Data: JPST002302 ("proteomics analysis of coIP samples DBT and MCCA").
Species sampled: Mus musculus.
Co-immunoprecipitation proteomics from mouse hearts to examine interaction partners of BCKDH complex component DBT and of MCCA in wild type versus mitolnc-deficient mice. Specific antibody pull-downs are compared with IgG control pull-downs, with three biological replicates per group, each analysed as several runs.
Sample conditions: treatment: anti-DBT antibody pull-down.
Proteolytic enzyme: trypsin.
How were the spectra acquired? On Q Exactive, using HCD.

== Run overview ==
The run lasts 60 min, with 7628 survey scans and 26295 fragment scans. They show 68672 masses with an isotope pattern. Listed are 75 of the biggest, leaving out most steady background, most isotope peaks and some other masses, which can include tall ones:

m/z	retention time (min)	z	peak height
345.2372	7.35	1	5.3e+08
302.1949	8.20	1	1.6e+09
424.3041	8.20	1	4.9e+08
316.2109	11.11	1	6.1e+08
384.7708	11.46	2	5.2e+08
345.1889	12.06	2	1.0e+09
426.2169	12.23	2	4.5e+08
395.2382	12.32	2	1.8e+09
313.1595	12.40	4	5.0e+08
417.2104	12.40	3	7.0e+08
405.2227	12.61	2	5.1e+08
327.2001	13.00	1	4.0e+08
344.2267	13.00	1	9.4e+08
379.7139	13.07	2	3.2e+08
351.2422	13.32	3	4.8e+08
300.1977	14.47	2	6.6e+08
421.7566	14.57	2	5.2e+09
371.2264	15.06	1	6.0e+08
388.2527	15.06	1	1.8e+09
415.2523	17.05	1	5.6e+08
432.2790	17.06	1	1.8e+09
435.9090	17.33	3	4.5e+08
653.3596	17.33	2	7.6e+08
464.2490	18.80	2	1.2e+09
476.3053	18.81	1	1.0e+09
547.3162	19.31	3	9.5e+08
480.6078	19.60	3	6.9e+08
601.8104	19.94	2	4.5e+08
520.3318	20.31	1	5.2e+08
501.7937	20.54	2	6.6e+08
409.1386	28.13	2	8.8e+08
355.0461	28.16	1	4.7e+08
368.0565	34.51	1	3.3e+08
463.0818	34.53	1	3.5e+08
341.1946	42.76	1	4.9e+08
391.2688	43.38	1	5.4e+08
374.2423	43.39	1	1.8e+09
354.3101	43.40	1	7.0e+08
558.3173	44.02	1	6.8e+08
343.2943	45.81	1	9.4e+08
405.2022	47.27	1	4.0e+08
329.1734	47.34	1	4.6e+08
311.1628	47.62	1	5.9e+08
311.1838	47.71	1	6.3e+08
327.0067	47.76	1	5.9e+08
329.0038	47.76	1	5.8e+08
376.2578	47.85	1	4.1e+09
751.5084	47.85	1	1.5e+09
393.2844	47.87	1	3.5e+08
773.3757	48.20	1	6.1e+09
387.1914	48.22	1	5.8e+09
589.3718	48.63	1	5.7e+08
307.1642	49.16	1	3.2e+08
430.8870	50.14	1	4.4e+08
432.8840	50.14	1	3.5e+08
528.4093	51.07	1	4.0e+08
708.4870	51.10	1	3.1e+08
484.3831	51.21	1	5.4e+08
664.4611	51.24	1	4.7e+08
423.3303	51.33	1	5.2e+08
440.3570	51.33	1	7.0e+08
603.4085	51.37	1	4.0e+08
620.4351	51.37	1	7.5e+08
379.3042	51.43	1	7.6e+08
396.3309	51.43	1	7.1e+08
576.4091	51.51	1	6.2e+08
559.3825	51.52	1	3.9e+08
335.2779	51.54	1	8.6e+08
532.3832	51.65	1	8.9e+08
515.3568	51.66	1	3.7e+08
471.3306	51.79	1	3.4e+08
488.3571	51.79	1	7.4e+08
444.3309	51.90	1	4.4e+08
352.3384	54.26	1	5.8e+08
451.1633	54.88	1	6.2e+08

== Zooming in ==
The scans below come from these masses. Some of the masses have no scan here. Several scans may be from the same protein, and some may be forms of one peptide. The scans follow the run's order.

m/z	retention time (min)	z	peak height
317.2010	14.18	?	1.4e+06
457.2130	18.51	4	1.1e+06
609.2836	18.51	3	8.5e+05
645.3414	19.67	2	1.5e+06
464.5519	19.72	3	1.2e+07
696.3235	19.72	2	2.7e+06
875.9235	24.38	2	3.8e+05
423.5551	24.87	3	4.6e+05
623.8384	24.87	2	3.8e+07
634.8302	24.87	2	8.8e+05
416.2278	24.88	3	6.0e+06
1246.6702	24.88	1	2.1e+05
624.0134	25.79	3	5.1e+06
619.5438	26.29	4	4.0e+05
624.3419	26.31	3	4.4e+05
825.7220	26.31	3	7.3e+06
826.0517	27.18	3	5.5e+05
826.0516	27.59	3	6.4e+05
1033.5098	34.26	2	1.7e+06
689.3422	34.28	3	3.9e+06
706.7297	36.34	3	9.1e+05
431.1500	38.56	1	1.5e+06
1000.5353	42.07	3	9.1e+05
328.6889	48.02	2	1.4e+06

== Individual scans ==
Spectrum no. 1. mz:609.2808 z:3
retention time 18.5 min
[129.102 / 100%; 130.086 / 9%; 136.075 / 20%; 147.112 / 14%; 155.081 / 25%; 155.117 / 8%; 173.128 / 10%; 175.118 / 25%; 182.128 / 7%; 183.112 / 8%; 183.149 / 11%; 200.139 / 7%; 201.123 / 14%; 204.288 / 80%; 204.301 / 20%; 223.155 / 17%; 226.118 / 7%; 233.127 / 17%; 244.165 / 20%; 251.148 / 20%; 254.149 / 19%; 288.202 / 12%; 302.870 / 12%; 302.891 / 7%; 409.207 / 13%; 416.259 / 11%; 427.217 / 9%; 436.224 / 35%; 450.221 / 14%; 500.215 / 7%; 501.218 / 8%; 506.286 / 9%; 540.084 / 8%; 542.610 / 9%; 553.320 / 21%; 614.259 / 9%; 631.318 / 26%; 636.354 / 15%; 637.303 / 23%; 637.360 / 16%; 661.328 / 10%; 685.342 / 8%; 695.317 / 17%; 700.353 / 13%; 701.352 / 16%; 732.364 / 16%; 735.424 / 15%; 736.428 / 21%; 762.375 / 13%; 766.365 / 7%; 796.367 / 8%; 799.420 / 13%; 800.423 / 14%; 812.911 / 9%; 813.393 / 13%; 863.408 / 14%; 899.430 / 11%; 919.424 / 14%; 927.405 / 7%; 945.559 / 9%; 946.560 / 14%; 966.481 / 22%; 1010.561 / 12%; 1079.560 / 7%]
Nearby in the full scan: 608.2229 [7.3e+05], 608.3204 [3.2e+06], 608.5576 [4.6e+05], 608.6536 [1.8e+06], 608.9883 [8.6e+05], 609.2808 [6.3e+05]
Call: FDRLETHMTPEM[+15.9949]FR - strong
Protein: ATP-dependent RNA helicase A (Dhx9, O70133)
Interpreted peaks:
y5-64 631.32
y1 175.12
y5 695.32
y6-64 732.36
b7^2+ 450.22
y7-64 863.41
b6 762.38
b7 899.43
b5 661.33
y6 796.37
y7 927.41
Probable second peptide in the scan: KAPGVMDNPLVM[+15.9949]HQLR, charge 3, m/z 607.99; its peaks: b2 200.14, y2 288.20, y3 416.26, y4 553.32, y5 700.35, y6 799.42, b8 813.39

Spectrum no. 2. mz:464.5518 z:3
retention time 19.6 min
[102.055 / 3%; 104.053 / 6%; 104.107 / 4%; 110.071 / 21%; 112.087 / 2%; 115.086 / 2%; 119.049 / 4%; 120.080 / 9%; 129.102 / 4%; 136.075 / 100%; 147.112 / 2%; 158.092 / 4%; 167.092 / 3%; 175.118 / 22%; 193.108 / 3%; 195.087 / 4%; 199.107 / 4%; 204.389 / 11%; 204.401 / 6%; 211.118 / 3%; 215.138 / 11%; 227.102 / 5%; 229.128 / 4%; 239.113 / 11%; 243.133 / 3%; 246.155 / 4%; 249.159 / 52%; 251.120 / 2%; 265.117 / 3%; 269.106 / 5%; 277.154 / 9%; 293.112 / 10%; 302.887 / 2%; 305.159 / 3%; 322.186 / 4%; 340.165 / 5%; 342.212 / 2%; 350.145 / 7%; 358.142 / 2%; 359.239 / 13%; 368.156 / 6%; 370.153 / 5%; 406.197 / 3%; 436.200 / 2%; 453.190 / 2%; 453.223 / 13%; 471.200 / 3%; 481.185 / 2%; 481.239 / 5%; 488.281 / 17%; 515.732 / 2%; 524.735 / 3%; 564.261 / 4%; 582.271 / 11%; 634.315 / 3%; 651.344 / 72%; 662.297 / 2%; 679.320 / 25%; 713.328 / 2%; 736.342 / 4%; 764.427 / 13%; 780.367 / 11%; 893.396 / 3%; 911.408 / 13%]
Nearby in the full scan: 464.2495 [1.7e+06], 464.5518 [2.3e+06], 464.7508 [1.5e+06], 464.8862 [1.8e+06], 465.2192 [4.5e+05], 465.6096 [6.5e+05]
Call: LETHMTPEMFR - very strong
Protein: ATP-dependent RNA helicase A (Dhx9, O70133)
Interpreted peaks:
y5 679.32
y1 175.12
immonium H 110.07
y7 911.41
y3 453.22
y6 780.37
y4 582.27
a2 215.14
immonium F 120.08
ETH-18 internal 350.15
immonium M 104.05
ETH internal 368.16
y5^2+ 340.17
b4 481.24
THM internal 370.15
y2 322.19
y1-17 158.09
y4-18 564.26
b2 243.13
y7-18 893.40
immonium E 102.06
y2-17 305.16
THMT internal 471.20
y8^2+ 524.74
y8-18^2+ 515.73
y5-17 662.30
immonium R-17 112.09
y3-17 436.20
PEM internal 358.14
b6 713.33
Probable second peptide in the scan: YLYEIAR, charge 2, m/z 464.25; its peaks: y2 246.16, b2 277.15, y3 359.24, y4 488.28, y5 651.34, y6 764.43

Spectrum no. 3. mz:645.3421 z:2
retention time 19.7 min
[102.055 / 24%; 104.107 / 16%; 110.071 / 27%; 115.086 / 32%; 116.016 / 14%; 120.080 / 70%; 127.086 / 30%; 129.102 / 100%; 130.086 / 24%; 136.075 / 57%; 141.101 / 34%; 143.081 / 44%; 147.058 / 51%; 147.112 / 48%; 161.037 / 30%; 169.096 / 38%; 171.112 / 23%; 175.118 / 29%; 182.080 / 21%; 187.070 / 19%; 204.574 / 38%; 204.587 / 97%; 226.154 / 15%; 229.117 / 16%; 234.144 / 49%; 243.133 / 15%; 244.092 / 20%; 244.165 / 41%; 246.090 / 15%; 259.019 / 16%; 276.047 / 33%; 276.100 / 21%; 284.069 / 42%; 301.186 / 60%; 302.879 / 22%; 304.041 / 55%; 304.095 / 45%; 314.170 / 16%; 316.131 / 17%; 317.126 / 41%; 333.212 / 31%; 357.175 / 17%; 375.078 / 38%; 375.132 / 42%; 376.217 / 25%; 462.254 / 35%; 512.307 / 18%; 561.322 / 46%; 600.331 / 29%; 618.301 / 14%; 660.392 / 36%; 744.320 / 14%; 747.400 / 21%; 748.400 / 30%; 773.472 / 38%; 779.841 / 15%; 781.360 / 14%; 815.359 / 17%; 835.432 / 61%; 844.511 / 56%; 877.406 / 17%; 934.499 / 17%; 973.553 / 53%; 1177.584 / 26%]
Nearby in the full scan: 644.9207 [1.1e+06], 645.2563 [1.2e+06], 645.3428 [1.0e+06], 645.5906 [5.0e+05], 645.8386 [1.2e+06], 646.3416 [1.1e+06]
Call: [+43.0058]-AAMEALVVEVSK - weak
Protein: ATP-dependent RNA helicase A (Dhx9, O70133), if the peptide is right
Interpreted peaks:
y1-18 129.10
y8 844.51
y9 973.55
y2 234.14
y1 147.11
y5 561.32
b3 317.13
y7 773.47
y6 660.39
y4 462.25
y3 333.21
y1-17 130.09
immonium E 102.06
EAL internal 314.17

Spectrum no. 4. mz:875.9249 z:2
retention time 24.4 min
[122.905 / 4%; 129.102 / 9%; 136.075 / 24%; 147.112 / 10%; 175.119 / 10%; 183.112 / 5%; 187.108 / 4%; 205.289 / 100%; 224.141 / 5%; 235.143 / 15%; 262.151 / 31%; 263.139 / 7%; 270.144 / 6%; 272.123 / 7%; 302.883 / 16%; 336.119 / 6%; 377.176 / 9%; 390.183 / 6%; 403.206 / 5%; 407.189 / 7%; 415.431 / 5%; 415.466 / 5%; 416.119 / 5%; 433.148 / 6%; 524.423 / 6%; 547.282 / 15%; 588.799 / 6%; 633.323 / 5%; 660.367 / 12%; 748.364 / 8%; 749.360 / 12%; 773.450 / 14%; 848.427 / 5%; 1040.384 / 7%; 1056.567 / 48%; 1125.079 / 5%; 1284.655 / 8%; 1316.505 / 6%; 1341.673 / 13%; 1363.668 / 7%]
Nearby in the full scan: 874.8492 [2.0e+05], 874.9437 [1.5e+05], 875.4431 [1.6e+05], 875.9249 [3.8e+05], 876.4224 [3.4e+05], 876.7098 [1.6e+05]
Call: YVM[+15.9949]GNNPADLLAVDSR - very strong
Protein: Desmoglein-1 (DSG1, Q02413, Homo sapiens), a common contaminant
Interpreted peaks:
y10 1056.57
y2 262.15
immonium Y 136.08
y5 547.28
a2 235.14
y7 773.45
y13 1341.67
y6 660.37
y1 175.12
y3 377.18
y12 1284.66
b2 263.14
M[+15.9949]GNN internal 433.15

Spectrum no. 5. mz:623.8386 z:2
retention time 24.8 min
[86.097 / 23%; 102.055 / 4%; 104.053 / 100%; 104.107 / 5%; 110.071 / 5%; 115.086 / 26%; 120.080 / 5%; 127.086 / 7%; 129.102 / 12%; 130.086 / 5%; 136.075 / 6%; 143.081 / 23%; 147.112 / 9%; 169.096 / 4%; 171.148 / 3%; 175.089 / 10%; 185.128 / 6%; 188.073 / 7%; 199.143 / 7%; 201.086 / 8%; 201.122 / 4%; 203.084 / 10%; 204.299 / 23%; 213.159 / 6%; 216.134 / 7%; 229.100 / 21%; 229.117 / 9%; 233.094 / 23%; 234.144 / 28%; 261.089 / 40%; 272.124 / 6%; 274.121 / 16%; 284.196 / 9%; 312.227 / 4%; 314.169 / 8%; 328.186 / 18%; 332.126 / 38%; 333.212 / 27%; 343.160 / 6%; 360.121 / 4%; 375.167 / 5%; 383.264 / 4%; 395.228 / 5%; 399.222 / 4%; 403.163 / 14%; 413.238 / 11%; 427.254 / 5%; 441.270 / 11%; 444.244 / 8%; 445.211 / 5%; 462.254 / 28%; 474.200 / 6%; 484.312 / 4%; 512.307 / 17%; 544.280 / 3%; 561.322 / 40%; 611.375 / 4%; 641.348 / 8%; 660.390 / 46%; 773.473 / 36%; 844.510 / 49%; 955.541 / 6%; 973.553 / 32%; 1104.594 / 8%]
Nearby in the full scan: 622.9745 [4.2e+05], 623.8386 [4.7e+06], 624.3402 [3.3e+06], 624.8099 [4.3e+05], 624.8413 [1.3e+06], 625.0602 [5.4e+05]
Call: AAMEALVVEVSK - very strong
Protein: ATP-dependent RNA helicase A (Dhx9, O70133)
Interpreted peaks:
immonium M 104.05
y8 844.51
y6 660.39
y5 561.32
ME internal 261.09
AME internal 332.13
y7 773.47
y9 973.55
y2 234.14
y4 462.25
y3 333.21
a2 115.09
immonium L/I 86.10
b2 143.08
ME-28 internal 233.09
VVE internal 328.19
b3 274.12
b4 403.16
y1-18 129.10
LVVE internal 441.27
EALV internal 413.24
AM-28 internal 175.09
AM internal 203.08
VE internal 229.12
ALV internal 284.20
y1 147.11
y10 1104.59
EA internal 201.09
y4-18 444.24
EAL internal 314.17
VV internal 199.14
y2-18 216.13
y9-18 955.54
b5 474.20
LV internal 213.16
AL internal 185.13
y1-17 130.09
a4 375.17
VVEV internal 427.25
MEAL internal 445.21
ALVV internal 383.26
VE-28 internal 201.12
immonium E 102.06
LVV internal 312.23
VV-28 internal 171.15

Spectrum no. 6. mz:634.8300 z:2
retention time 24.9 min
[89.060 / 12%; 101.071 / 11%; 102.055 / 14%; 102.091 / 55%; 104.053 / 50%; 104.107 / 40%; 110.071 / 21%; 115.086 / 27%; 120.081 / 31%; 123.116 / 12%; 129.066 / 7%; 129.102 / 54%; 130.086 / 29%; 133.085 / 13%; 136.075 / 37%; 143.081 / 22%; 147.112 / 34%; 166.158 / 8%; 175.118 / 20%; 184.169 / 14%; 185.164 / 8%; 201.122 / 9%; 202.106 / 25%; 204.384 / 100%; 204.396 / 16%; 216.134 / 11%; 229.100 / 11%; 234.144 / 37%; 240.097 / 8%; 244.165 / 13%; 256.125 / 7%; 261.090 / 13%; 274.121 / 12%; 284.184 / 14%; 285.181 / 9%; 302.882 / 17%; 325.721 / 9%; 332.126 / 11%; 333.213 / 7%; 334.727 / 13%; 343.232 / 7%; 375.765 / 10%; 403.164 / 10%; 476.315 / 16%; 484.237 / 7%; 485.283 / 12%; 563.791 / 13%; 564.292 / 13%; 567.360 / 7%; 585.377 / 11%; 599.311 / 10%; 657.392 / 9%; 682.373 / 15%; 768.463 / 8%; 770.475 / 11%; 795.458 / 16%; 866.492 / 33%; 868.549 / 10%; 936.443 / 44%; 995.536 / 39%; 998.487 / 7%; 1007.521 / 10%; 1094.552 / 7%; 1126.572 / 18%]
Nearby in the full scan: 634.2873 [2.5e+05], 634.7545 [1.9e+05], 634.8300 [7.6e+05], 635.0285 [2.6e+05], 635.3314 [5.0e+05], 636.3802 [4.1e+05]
Compared with scan 5, the neutral mass is about 21.98 Da heavier. The peaks in common include that scan's b2, b3, b4, y1, y2 and y3. Moved by the same mass: that scan's y4 to 484.24, y6 to 682.37, y7 to 795.46, y8 to 866.49, y9 to 995.54.
Call: AAMEALVVEVSK and a sodium ion in place of a proton (+21.982 Da), position not fixed by the fragments - strong
Protein: ATP-dependent RNA helicase A (Dhx9, O70133)
Interpreted peaks:
y1-18 129.10
immonium M 104.05
b9 936.44
y9 995.54
y2 234.14
y1 147.11
y8 866.49
y1-17 130.09
a2 115.09
b2 143.08
y10 1126.57
y7 795.46
y6 682.37
immonium E 102.06
y10^2+ iso1 564.29
y10^2+ 563.79
b3 274.12
AME internal 332.13
y2-18 216.13
b4 403.16
y11^2+ 599.31
y3 333.21
y4 484.24

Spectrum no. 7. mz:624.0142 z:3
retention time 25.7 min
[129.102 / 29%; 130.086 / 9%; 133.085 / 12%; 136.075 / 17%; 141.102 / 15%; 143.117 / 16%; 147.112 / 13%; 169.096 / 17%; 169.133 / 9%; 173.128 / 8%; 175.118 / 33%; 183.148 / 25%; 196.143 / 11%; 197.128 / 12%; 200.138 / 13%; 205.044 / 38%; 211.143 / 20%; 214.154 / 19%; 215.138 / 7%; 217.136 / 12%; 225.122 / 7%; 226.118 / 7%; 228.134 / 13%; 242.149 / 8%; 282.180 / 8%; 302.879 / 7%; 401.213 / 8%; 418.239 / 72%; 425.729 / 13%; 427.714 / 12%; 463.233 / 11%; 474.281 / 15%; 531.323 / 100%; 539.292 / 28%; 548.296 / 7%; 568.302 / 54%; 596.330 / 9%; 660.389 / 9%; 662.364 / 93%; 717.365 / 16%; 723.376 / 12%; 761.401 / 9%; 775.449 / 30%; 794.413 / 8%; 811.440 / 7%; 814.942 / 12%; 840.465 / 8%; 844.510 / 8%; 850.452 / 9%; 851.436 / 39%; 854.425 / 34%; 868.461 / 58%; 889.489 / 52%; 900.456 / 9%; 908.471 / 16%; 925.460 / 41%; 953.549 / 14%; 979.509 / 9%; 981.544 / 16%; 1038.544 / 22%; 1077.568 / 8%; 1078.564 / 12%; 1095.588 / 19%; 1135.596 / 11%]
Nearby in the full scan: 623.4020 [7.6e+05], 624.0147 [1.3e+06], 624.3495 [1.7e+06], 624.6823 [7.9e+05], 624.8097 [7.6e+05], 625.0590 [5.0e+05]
Call: QISRPSAAGINLMIGSVR - very strong
Protein: ATP-dependent RNA helicase A (Dhx9, O70133)
Interpreted peaks:
y5 531.32
y6 662.36
y4 418.24
b9 868.46
y8 889.49
b9-17 851.44
y1 175.12
y7 775.45
b11-18^2+ 539.29
a2 214.15
b11 1095.59
b10 981.54
a10 953.55
IN internal 228.13
b9-18^2+ 425.73
IN-28 internal 200.14
b11-17 1078.56
y16^2+ 814.94
b7-17 723.38
b9-18 850.45
b12-17^2+ 596.33
b2 242.15
a9 840.47
b8-17 794.41
y4-17 401.21
b11-18 1077.57
b2-17 225.12
b8 811.44
b11^2+ 548.30

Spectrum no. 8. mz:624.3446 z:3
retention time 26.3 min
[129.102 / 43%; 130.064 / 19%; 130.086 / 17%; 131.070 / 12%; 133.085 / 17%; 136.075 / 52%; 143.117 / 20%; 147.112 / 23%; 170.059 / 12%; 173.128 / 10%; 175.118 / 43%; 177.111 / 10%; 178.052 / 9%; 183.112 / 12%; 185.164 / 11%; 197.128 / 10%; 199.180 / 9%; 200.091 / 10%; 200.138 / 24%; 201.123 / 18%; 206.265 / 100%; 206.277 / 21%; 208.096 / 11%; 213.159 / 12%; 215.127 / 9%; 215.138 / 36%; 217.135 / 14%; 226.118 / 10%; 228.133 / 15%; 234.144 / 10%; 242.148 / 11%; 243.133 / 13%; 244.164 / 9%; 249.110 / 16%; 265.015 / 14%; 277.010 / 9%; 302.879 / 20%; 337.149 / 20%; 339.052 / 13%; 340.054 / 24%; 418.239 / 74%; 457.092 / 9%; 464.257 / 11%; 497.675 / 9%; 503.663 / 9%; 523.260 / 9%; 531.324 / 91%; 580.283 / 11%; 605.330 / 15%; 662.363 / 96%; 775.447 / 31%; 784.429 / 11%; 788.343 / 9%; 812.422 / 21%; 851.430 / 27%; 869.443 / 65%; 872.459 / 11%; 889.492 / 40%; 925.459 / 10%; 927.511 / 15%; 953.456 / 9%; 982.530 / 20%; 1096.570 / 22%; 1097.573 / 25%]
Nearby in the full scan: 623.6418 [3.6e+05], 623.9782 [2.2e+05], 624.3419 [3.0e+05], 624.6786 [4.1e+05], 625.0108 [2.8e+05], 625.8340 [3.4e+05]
Relative to scan 7, this peptide measures about 0.99 Da heavier. Recurring here: that scan's y1, y4, y5, y6, y7 and y8. Shifted by that mass: scan 7's b2 to 243.13, b8 to 812.42, b9 to 869.44, b10 to 982.53, b11 to 1096.57.
Call: Q[+0.9840]ISRPSAAGINLMIGSVR - strong
Protein: ATP-dependent RNA helicase A (Dhx9, O70133)
Interpreted peaks:
y6 662.36
y5 531.32
y4 418.24
b9 869.44
y1 175.12
y8 889.49
a2 215.14
y7 775.45
b9-18 851.43
b11 iso1 1097.57
IN-28 internal 200.14
b11 1096.57
b8 812.42
b10 982.53
IS internal 201.12
IN internal 228.13
b12^2+ 605.33
b2 243.13
IS-18 internal 183.11
y8-17 872.46
a8 784.43
AGI internal 242.15
IS-28 internal 173.13

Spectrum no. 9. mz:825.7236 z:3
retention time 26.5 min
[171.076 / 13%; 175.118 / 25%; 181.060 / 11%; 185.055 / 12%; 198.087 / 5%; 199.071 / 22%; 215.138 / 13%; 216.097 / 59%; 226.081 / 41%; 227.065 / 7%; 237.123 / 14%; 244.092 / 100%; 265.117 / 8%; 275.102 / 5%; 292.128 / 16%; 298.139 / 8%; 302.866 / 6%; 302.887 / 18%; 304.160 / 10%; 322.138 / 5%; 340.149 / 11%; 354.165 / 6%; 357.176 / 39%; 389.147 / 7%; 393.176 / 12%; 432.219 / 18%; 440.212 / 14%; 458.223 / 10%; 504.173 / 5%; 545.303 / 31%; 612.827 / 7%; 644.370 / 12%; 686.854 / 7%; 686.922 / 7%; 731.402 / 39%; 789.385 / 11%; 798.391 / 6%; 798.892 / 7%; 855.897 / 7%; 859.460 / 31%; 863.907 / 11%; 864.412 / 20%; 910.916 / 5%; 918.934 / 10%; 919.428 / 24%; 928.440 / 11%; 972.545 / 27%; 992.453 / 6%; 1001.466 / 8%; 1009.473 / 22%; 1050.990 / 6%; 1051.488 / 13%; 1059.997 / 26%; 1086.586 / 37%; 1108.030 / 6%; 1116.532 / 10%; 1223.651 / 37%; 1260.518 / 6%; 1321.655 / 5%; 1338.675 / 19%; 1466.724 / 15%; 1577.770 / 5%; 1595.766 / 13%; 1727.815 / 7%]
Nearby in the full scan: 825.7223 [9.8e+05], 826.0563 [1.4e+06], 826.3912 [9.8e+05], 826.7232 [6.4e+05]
Call: NELTYQMEQDHNLQSVLQER - very strong
Protein: ATP-dependent RNA helicase A (Dhx9, O70133)
Interpreted peaks:
b2 244.09
a2 216.10
b2-18 226.08
y6 731.40
b3 357.18
y10 1223.65
y9 1086.59
y7 859.46
y4 545.30
y8 972.55
y17^2+ 1060.00
y1 175.12
y15-17^2+ 919.43
y16^2+ 1009.47
y14^2+ iso1 864.41
y11 1338.68
y3 432.22
YQ internal 292.13
y12 1466.72
b4-18 440.21
TY-28 internal 237.12
y17-17^2+ 1051.49
y13 1595.77
LT internal 215.14
y5 644.37
TYQ internal 393.18
y14^2+ 863.91
y13-18^2+ 789.39
b3-17 340.15
y18^2+ 1116.53
y15-18^2+ 918.93
y2 304.16
b4 458.22
TY internal 265.12
QME internal 389.15
b2-17 227.07
y13^2+ iso1 798.89
y18-17^2+ 1108.03
y13^2+ 798.39
y17-18^2+ 1050.99
y13-18 1577.77
y11-17 1321.66
MEQD internal 504.17

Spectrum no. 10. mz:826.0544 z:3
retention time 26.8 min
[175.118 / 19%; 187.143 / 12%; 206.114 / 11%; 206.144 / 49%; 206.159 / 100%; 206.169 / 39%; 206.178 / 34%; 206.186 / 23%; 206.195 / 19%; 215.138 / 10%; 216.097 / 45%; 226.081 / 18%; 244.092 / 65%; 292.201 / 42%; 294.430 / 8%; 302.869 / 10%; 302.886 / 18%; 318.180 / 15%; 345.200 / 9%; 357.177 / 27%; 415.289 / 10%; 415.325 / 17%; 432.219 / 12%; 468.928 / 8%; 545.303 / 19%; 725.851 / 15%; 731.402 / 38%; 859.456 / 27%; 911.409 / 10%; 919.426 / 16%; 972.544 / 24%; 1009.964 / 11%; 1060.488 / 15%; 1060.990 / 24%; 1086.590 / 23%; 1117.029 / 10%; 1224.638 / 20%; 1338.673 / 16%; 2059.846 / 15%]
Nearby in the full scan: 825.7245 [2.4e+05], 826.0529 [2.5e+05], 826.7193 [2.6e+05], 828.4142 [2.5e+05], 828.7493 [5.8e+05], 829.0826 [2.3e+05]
Against scan 9, the neutral mass is about 0.99 Da heavier. Recurring here: scan 9's y1, y3, y4, y6, y7, y8, y9 and y11. Shifted by that mass, divided by the ion's charge: that scan's y16^2+ to 1009.96, y17^2+ to 1060.49, y18^2+ to 1117.03.
Call: NELTYQ[+0.9840]MEQDHNLQSVLQER - weak / NELTYQMEQ[+0.9840]DHNLQSVLQER - very weak
These differ only in where the modification sits.
Protein: ATP-dependent RNA helicase A (Dhx9, O70133)
Interpreted peaks (best match):
b2 244.09
a2 216.10
y6 731.40
b3 357.18
y7 859.46
y17^2+ iso1 1060.99
y8 972.54
y9 1086.59
y1 175.12
y4 545.30
b2-18 226.08
y11 1338.67
y15-18^2+ 919.43
y17^2+ 1060.49
y3 432.22
LT-28 internal 187.14
y16^2+ 1009.96
LT internal 215.14
y18^2+ 1117.03

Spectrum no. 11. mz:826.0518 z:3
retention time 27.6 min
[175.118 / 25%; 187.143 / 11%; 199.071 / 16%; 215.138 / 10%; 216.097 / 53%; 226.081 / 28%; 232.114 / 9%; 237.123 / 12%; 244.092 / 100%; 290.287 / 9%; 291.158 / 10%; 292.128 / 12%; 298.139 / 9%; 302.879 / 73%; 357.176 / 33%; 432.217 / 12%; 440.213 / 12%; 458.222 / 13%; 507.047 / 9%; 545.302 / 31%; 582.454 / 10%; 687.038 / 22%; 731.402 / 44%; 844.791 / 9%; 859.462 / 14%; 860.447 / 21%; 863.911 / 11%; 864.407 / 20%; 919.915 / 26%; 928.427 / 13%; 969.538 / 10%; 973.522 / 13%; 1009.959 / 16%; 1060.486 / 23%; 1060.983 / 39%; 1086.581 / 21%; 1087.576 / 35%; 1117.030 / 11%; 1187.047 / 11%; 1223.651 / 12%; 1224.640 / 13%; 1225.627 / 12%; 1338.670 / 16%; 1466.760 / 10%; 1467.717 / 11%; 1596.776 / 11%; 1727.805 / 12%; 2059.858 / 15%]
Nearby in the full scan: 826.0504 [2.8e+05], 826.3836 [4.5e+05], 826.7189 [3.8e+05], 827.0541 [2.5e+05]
Against scan 9, the neutral mass is about 0.98 Da heavier. The peaks in common include that scan's b2, b3, b4, y1, y3, y4 and y6. Moved by the same mass: that scan's y7 to 860.45, y8 to 973.52, y9 to 1087.58, y10 to 1224.64, y12 to 1467.72.
Call: NELTYQMEQDHNLQ[+0.9840]SVLQER - weak / NELTYQMEQ[+0.9840]DHNLQSVLQER - very weak
These differ only in where the modification sits.
Protein: ATP-dependent RNA helicase A (Dhx9, O70133)
Interpreted peaks (best match):
b2 244.09
a2 216.10
y6 731.40
y17^2+ iso1 1060.98
y9 1087.58
b3 357.18
y4 545.30
b2-18 226.08
y15-17^2+ 919.92
y1 175.12
y17^2+ 1060.49
y7 860.45
y14^2+ 864.41
y16^2+ 1009.96
y8 973.52
y10 1224.64
b4 458.22
y15^2+ 928.43
b4-18 440.21
y3 432.22
y14 1727.81
YQ internal 292.13
y12 1467.72
y18^2+ 1117.03
LT-28 internal 187.14
y13 1596.78
LT internal 215.14

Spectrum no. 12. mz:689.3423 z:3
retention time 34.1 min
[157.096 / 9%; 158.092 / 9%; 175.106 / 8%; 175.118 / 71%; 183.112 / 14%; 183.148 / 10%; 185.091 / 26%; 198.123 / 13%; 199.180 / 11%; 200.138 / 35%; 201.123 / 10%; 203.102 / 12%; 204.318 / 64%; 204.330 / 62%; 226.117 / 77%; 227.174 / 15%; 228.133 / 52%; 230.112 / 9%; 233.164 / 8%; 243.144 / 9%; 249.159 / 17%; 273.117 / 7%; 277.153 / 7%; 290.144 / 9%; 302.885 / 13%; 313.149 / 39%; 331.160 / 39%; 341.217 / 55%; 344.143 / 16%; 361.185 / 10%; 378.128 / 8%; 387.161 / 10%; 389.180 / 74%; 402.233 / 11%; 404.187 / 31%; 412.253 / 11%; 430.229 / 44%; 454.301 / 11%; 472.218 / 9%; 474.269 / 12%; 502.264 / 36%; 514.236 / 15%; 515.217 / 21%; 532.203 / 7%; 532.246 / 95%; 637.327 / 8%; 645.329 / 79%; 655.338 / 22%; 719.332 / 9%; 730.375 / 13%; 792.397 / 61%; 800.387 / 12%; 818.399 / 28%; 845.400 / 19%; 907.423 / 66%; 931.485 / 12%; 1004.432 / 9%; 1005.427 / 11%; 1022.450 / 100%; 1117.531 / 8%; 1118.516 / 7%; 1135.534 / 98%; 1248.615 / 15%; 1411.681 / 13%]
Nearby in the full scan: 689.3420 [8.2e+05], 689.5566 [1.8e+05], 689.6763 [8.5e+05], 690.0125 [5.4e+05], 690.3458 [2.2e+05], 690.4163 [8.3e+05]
Call: TTQVPQYILDDFIQNDR - very strong
Protein: ATP-dependent RNA helicase A (Dhx9, O70133)
Interpreted peaks:
y8 1022.45
y9 1135.53
y4 532.25
y5 645.33
PQ internal 226.12
PQY internal 389.18
y1 175.12
y7 907.42
y6 792.40
QV internal 228.13
b4 430.23
b3 331.16
b3-18 313.15
PQYI internal 502.26
QV-28 internal 200.14
y3 404.19
b7 818.40
b2-18 185.09
b6 655.34
y4-17 515.22
YI-28 internal 249.16
LDD internal 344.14
y10 1248.62
IL internal 227.17
y4-18 514.24
y11 1411.68
PQ-28 internal 198.12
PQYILD internal 730.38
b8 931.49
b7-18 800.39
b2 203.10
a4 402.23
IL-28 internal 199.18
y8-17 1005.43
y3-17 387.16
y8-18 1004.43
TQ internal 230.11
y2 290.14
y1-17 158.09
b6-18 637.33
DDF internal 378.13
a2 175.11
y9-18 1117.53
y2-17 273.12
y9-17 1118.52
YI internal 277.15

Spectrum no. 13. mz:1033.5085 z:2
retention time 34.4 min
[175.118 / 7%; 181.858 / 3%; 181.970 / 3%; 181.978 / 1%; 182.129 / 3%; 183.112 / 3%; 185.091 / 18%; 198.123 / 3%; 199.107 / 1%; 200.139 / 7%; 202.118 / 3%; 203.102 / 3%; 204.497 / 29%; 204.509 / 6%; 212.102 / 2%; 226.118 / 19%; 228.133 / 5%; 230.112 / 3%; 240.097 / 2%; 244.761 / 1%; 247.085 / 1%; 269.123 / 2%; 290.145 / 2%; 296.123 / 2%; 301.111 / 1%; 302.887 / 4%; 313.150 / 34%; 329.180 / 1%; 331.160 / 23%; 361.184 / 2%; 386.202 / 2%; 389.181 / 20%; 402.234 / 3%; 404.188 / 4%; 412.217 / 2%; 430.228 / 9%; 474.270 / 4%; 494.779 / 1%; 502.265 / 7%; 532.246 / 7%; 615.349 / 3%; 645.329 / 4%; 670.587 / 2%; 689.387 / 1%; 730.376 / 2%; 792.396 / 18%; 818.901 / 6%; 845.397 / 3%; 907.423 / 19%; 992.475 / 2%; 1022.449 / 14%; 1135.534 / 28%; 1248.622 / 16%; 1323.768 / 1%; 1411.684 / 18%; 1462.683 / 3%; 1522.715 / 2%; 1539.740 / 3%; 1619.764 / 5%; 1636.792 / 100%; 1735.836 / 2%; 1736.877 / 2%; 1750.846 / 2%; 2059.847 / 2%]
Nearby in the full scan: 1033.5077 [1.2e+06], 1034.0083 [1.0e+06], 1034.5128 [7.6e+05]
Same neutral mass as scan 12, at another charge and at about the same time. Shared peaks include that scan's y4, y5, y6, y7, y8, y9, y10 and y11.
Call: TTQVPQYILDDFIQNDR - very strong
Protein: ATP-dependent RNA helicase A (Dhx9, O70133)
Interpreted peaks:
y13 1636.79
b3-18 313.15
y9 1135.53
b3 331.16
PQY internal 389.18
y7 907.42
PQ internal 226.12
y11 1411.68
y6 792.40
b2-18 185.09
y10 1248.62
y8 1022.45
b4 430.23
y1 175.12
y4 532.25
QV-28 internal 200.14
PQYI internal 502.27
y13^2+ 818.90
QV internal 228.13
y13-17 1619.76
y5 645.33
y3 404.19
b2 203.10
TQ internal 230.11
PQ-28 internal 198.12
y12 1539.74
a4 402.23
PQYIL internal 615.35
TQ-28 internal 202.12
y12-17 1522.72
PQYILD internal 730.38
y2 290.15
b4-18 412.22
TQ-18 internal 212.10
TQV internal 329.18

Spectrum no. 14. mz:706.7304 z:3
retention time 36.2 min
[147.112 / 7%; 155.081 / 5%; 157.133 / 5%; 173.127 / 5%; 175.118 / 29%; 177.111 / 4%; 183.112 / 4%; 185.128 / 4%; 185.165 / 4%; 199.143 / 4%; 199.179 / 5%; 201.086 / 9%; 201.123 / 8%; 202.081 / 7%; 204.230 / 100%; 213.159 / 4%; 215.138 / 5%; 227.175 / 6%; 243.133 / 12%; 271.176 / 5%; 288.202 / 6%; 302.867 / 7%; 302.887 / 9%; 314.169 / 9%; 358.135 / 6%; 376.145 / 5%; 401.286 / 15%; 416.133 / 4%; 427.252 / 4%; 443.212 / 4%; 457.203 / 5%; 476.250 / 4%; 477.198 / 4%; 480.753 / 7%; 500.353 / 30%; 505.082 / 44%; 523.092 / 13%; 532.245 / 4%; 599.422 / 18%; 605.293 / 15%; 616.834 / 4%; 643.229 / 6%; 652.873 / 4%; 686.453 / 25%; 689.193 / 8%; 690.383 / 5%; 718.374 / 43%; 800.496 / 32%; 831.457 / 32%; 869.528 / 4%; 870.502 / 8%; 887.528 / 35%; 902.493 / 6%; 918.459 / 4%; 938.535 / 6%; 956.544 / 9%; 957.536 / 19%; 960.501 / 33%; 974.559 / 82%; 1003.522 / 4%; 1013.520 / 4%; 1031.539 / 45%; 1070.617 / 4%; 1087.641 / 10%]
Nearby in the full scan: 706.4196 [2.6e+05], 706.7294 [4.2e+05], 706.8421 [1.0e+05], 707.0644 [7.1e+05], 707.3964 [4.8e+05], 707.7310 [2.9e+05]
Call: KFEAEILEAISSNSVVIIR - very strong
Protein: ATP-dependent RNA helicase A (Dhx9, O70133)
Interpreted peaks:
y9 974.56
b9 1031.54
b6 718.37
y8 887.53
b8 960.50
y7 800.50
b7 831.46
y4 500.35
y1 175.12
y6 686.45
y9-17 957.54
y5 599.42
y3 401.29
b5 605.29
EI internal 243.13
y10 1087.64
EA internal 201.09
y9-18 956.54
AEI internal 314.17
y8-17 870.50
IS internal 201.12
b8^2+ 480.75
SN internal 202.08
y2 288.20
IL internal 227.18
y2-17 271.18
IL-28 internal 199.18
EI-28 internal 215.14
a6 690.38
SSNS internal 376.15
IS-28 internal 173.13
AI-28 internal 157.13
VI-28 internal 185.17
VI internal 213.16
VV internal 199.14
FEAE internal 477.20
y10-17 1070.62
AEIL internal 427.25
IS-18 internal 183.11
AI internal 185.13
b4 476.25
EAEI internal 443.21
b9-18 1013.52

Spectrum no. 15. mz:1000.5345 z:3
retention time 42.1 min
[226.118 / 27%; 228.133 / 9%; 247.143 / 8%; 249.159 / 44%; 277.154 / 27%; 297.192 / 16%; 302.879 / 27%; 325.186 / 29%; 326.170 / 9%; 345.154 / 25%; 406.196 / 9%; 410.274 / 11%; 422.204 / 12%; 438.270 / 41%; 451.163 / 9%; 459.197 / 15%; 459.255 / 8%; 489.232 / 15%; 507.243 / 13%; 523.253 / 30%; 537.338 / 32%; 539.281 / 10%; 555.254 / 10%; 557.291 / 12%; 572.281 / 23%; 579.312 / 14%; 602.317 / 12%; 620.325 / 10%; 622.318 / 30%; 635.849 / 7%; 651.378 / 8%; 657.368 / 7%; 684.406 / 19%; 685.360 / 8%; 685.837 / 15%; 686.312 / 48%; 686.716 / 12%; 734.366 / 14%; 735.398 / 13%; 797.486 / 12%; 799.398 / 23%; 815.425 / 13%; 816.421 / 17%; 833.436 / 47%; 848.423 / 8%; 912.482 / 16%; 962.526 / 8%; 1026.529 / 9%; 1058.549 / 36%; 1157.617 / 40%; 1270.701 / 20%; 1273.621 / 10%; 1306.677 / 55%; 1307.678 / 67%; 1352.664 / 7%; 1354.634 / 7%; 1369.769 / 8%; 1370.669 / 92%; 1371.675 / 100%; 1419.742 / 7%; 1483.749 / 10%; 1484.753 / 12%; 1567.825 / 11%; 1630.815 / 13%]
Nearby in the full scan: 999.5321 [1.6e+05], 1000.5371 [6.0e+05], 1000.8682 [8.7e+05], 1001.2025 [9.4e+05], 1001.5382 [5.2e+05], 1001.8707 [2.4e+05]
Call: YIETLNVPGAVLVFLPGW[+3.9949]NLIYTM[+15.9949]QK - strong
Protein: ATP-dependent RNA helicase A (Dhx9, O70133)
Interpreted peaks:
y11 iso1 1371.68
y11 1370.67
y11-64 iso1 1307.68
y11-64 1306.68
y5 686.31
b7 833.44
a2 249.16
PGAVL internal 438.27
b11 1157.62
b10 1058.55
PGAVLV internal 537.34
y5-64 622.32
y4 523.25
VPGA internal 325.19
PGA internal 226.12
b2 277.15
PGW[+3.9949] internal 345.15
y6 799.40
PGW[+3.9949]NL internal 572.28
b12 1270.70
b7-17 816.42
y7 912.48
y11^2+ 685.84
b4-18 489.23
PGW[+3.9949]N internal 459.20
b6 734.37
y13 1630.82
b4 507.24
b7-18 815.43
y6-64 735.40
b5-18 602.32
y3 422.20
y12 iso1 1484.75
y10 1273.62
b5 620.33
y12 1483.75
LN internal 228.13
y8 1026.53
b3 406.20
y4-64 459.26
PGW[+3.9949]NLI internal 685.36
VF internal 247.14
b13 1369.77
y16-18^2+ 962.53
y11-18 1352.66

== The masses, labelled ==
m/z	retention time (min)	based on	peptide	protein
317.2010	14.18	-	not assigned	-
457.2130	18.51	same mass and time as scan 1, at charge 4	FDRLETHMTPEM[+15.9949]FR	Dhx9
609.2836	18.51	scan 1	FDRLETHMTPEM[+15.9949]FR	Dhx9
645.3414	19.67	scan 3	[+43.0058]-AAMEALVVEVSK (only a guess)	Dhx9, if the peptide is right
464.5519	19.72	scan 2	LETHMTPEMFR	Dhx9
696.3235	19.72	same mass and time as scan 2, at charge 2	LETHMTPEMFR	Dhx9
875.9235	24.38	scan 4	YVM[+15.9949]GNNPADLLAVDSR	DSG1 of Homo sapiens, a contaminant
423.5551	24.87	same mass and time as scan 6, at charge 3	AAMEALVVEVSK, carrying a sodium ion in place of a proton (+21.982 Da) at an undetermined site	Dhx9
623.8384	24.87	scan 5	AAMEALVVEVSK	Dhx9
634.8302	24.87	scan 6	AAMEALVVEVSK, carrying a sodium ion in place of a proton (+21.982 Da) at an undetermined site	Dhx9
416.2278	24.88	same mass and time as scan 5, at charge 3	AAMEALVVEVSK	Dhx9
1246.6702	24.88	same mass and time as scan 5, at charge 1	AAMEALVVEVSK	Dhx9
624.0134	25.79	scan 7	QISRPSAAGINLMIGSVR	Dhx9
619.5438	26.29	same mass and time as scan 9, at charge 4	NELTYQMEQDHNLQSVLQER	Dhx9
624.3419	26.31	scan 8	Q[+0.9840]ISRPSAAGINLMIGSVR	Dhx9
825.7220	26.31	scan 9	NELTYQMEQDHNLQSVLQER	Dhx9
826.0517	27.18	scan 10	NELTYQ[+0.9840]MEQDHNLQSVLQER (site uncertain)	Dhx9
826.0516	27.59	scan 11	NELTYQMEQDHNLQ[+0.9840]SVLQER (site uncertain)	Dhx9
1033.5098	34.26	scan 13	TTQVPQYILDDFIQNDR	Dhx9
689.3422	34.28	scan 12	TTQVPQYILDDFIQNDR	Dhx9
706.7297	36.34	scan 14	KFEAEILEAISSNSVVIIR	Dhx9
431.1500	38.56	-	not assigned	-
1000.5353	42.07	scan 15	YIETLNVPGAVLVFLPGW[+3.9949]NLIYTM[+15.9949]QK	Dhx9
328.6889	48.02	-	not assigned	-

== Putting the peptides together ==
- Scans 1, 2, 5, 6, 7, 8, 9, 10, 11, 12, 13, 14 and 15: 8 peptides of ATP-dependent RNA helicase A (Dhx9, O70133). These scans cover residues 368-387, 394-412, 420-436, 645-670, 784-797, 1106-1117 and 1138-1155 of its 1380 residues. Scan 3 may belong here too.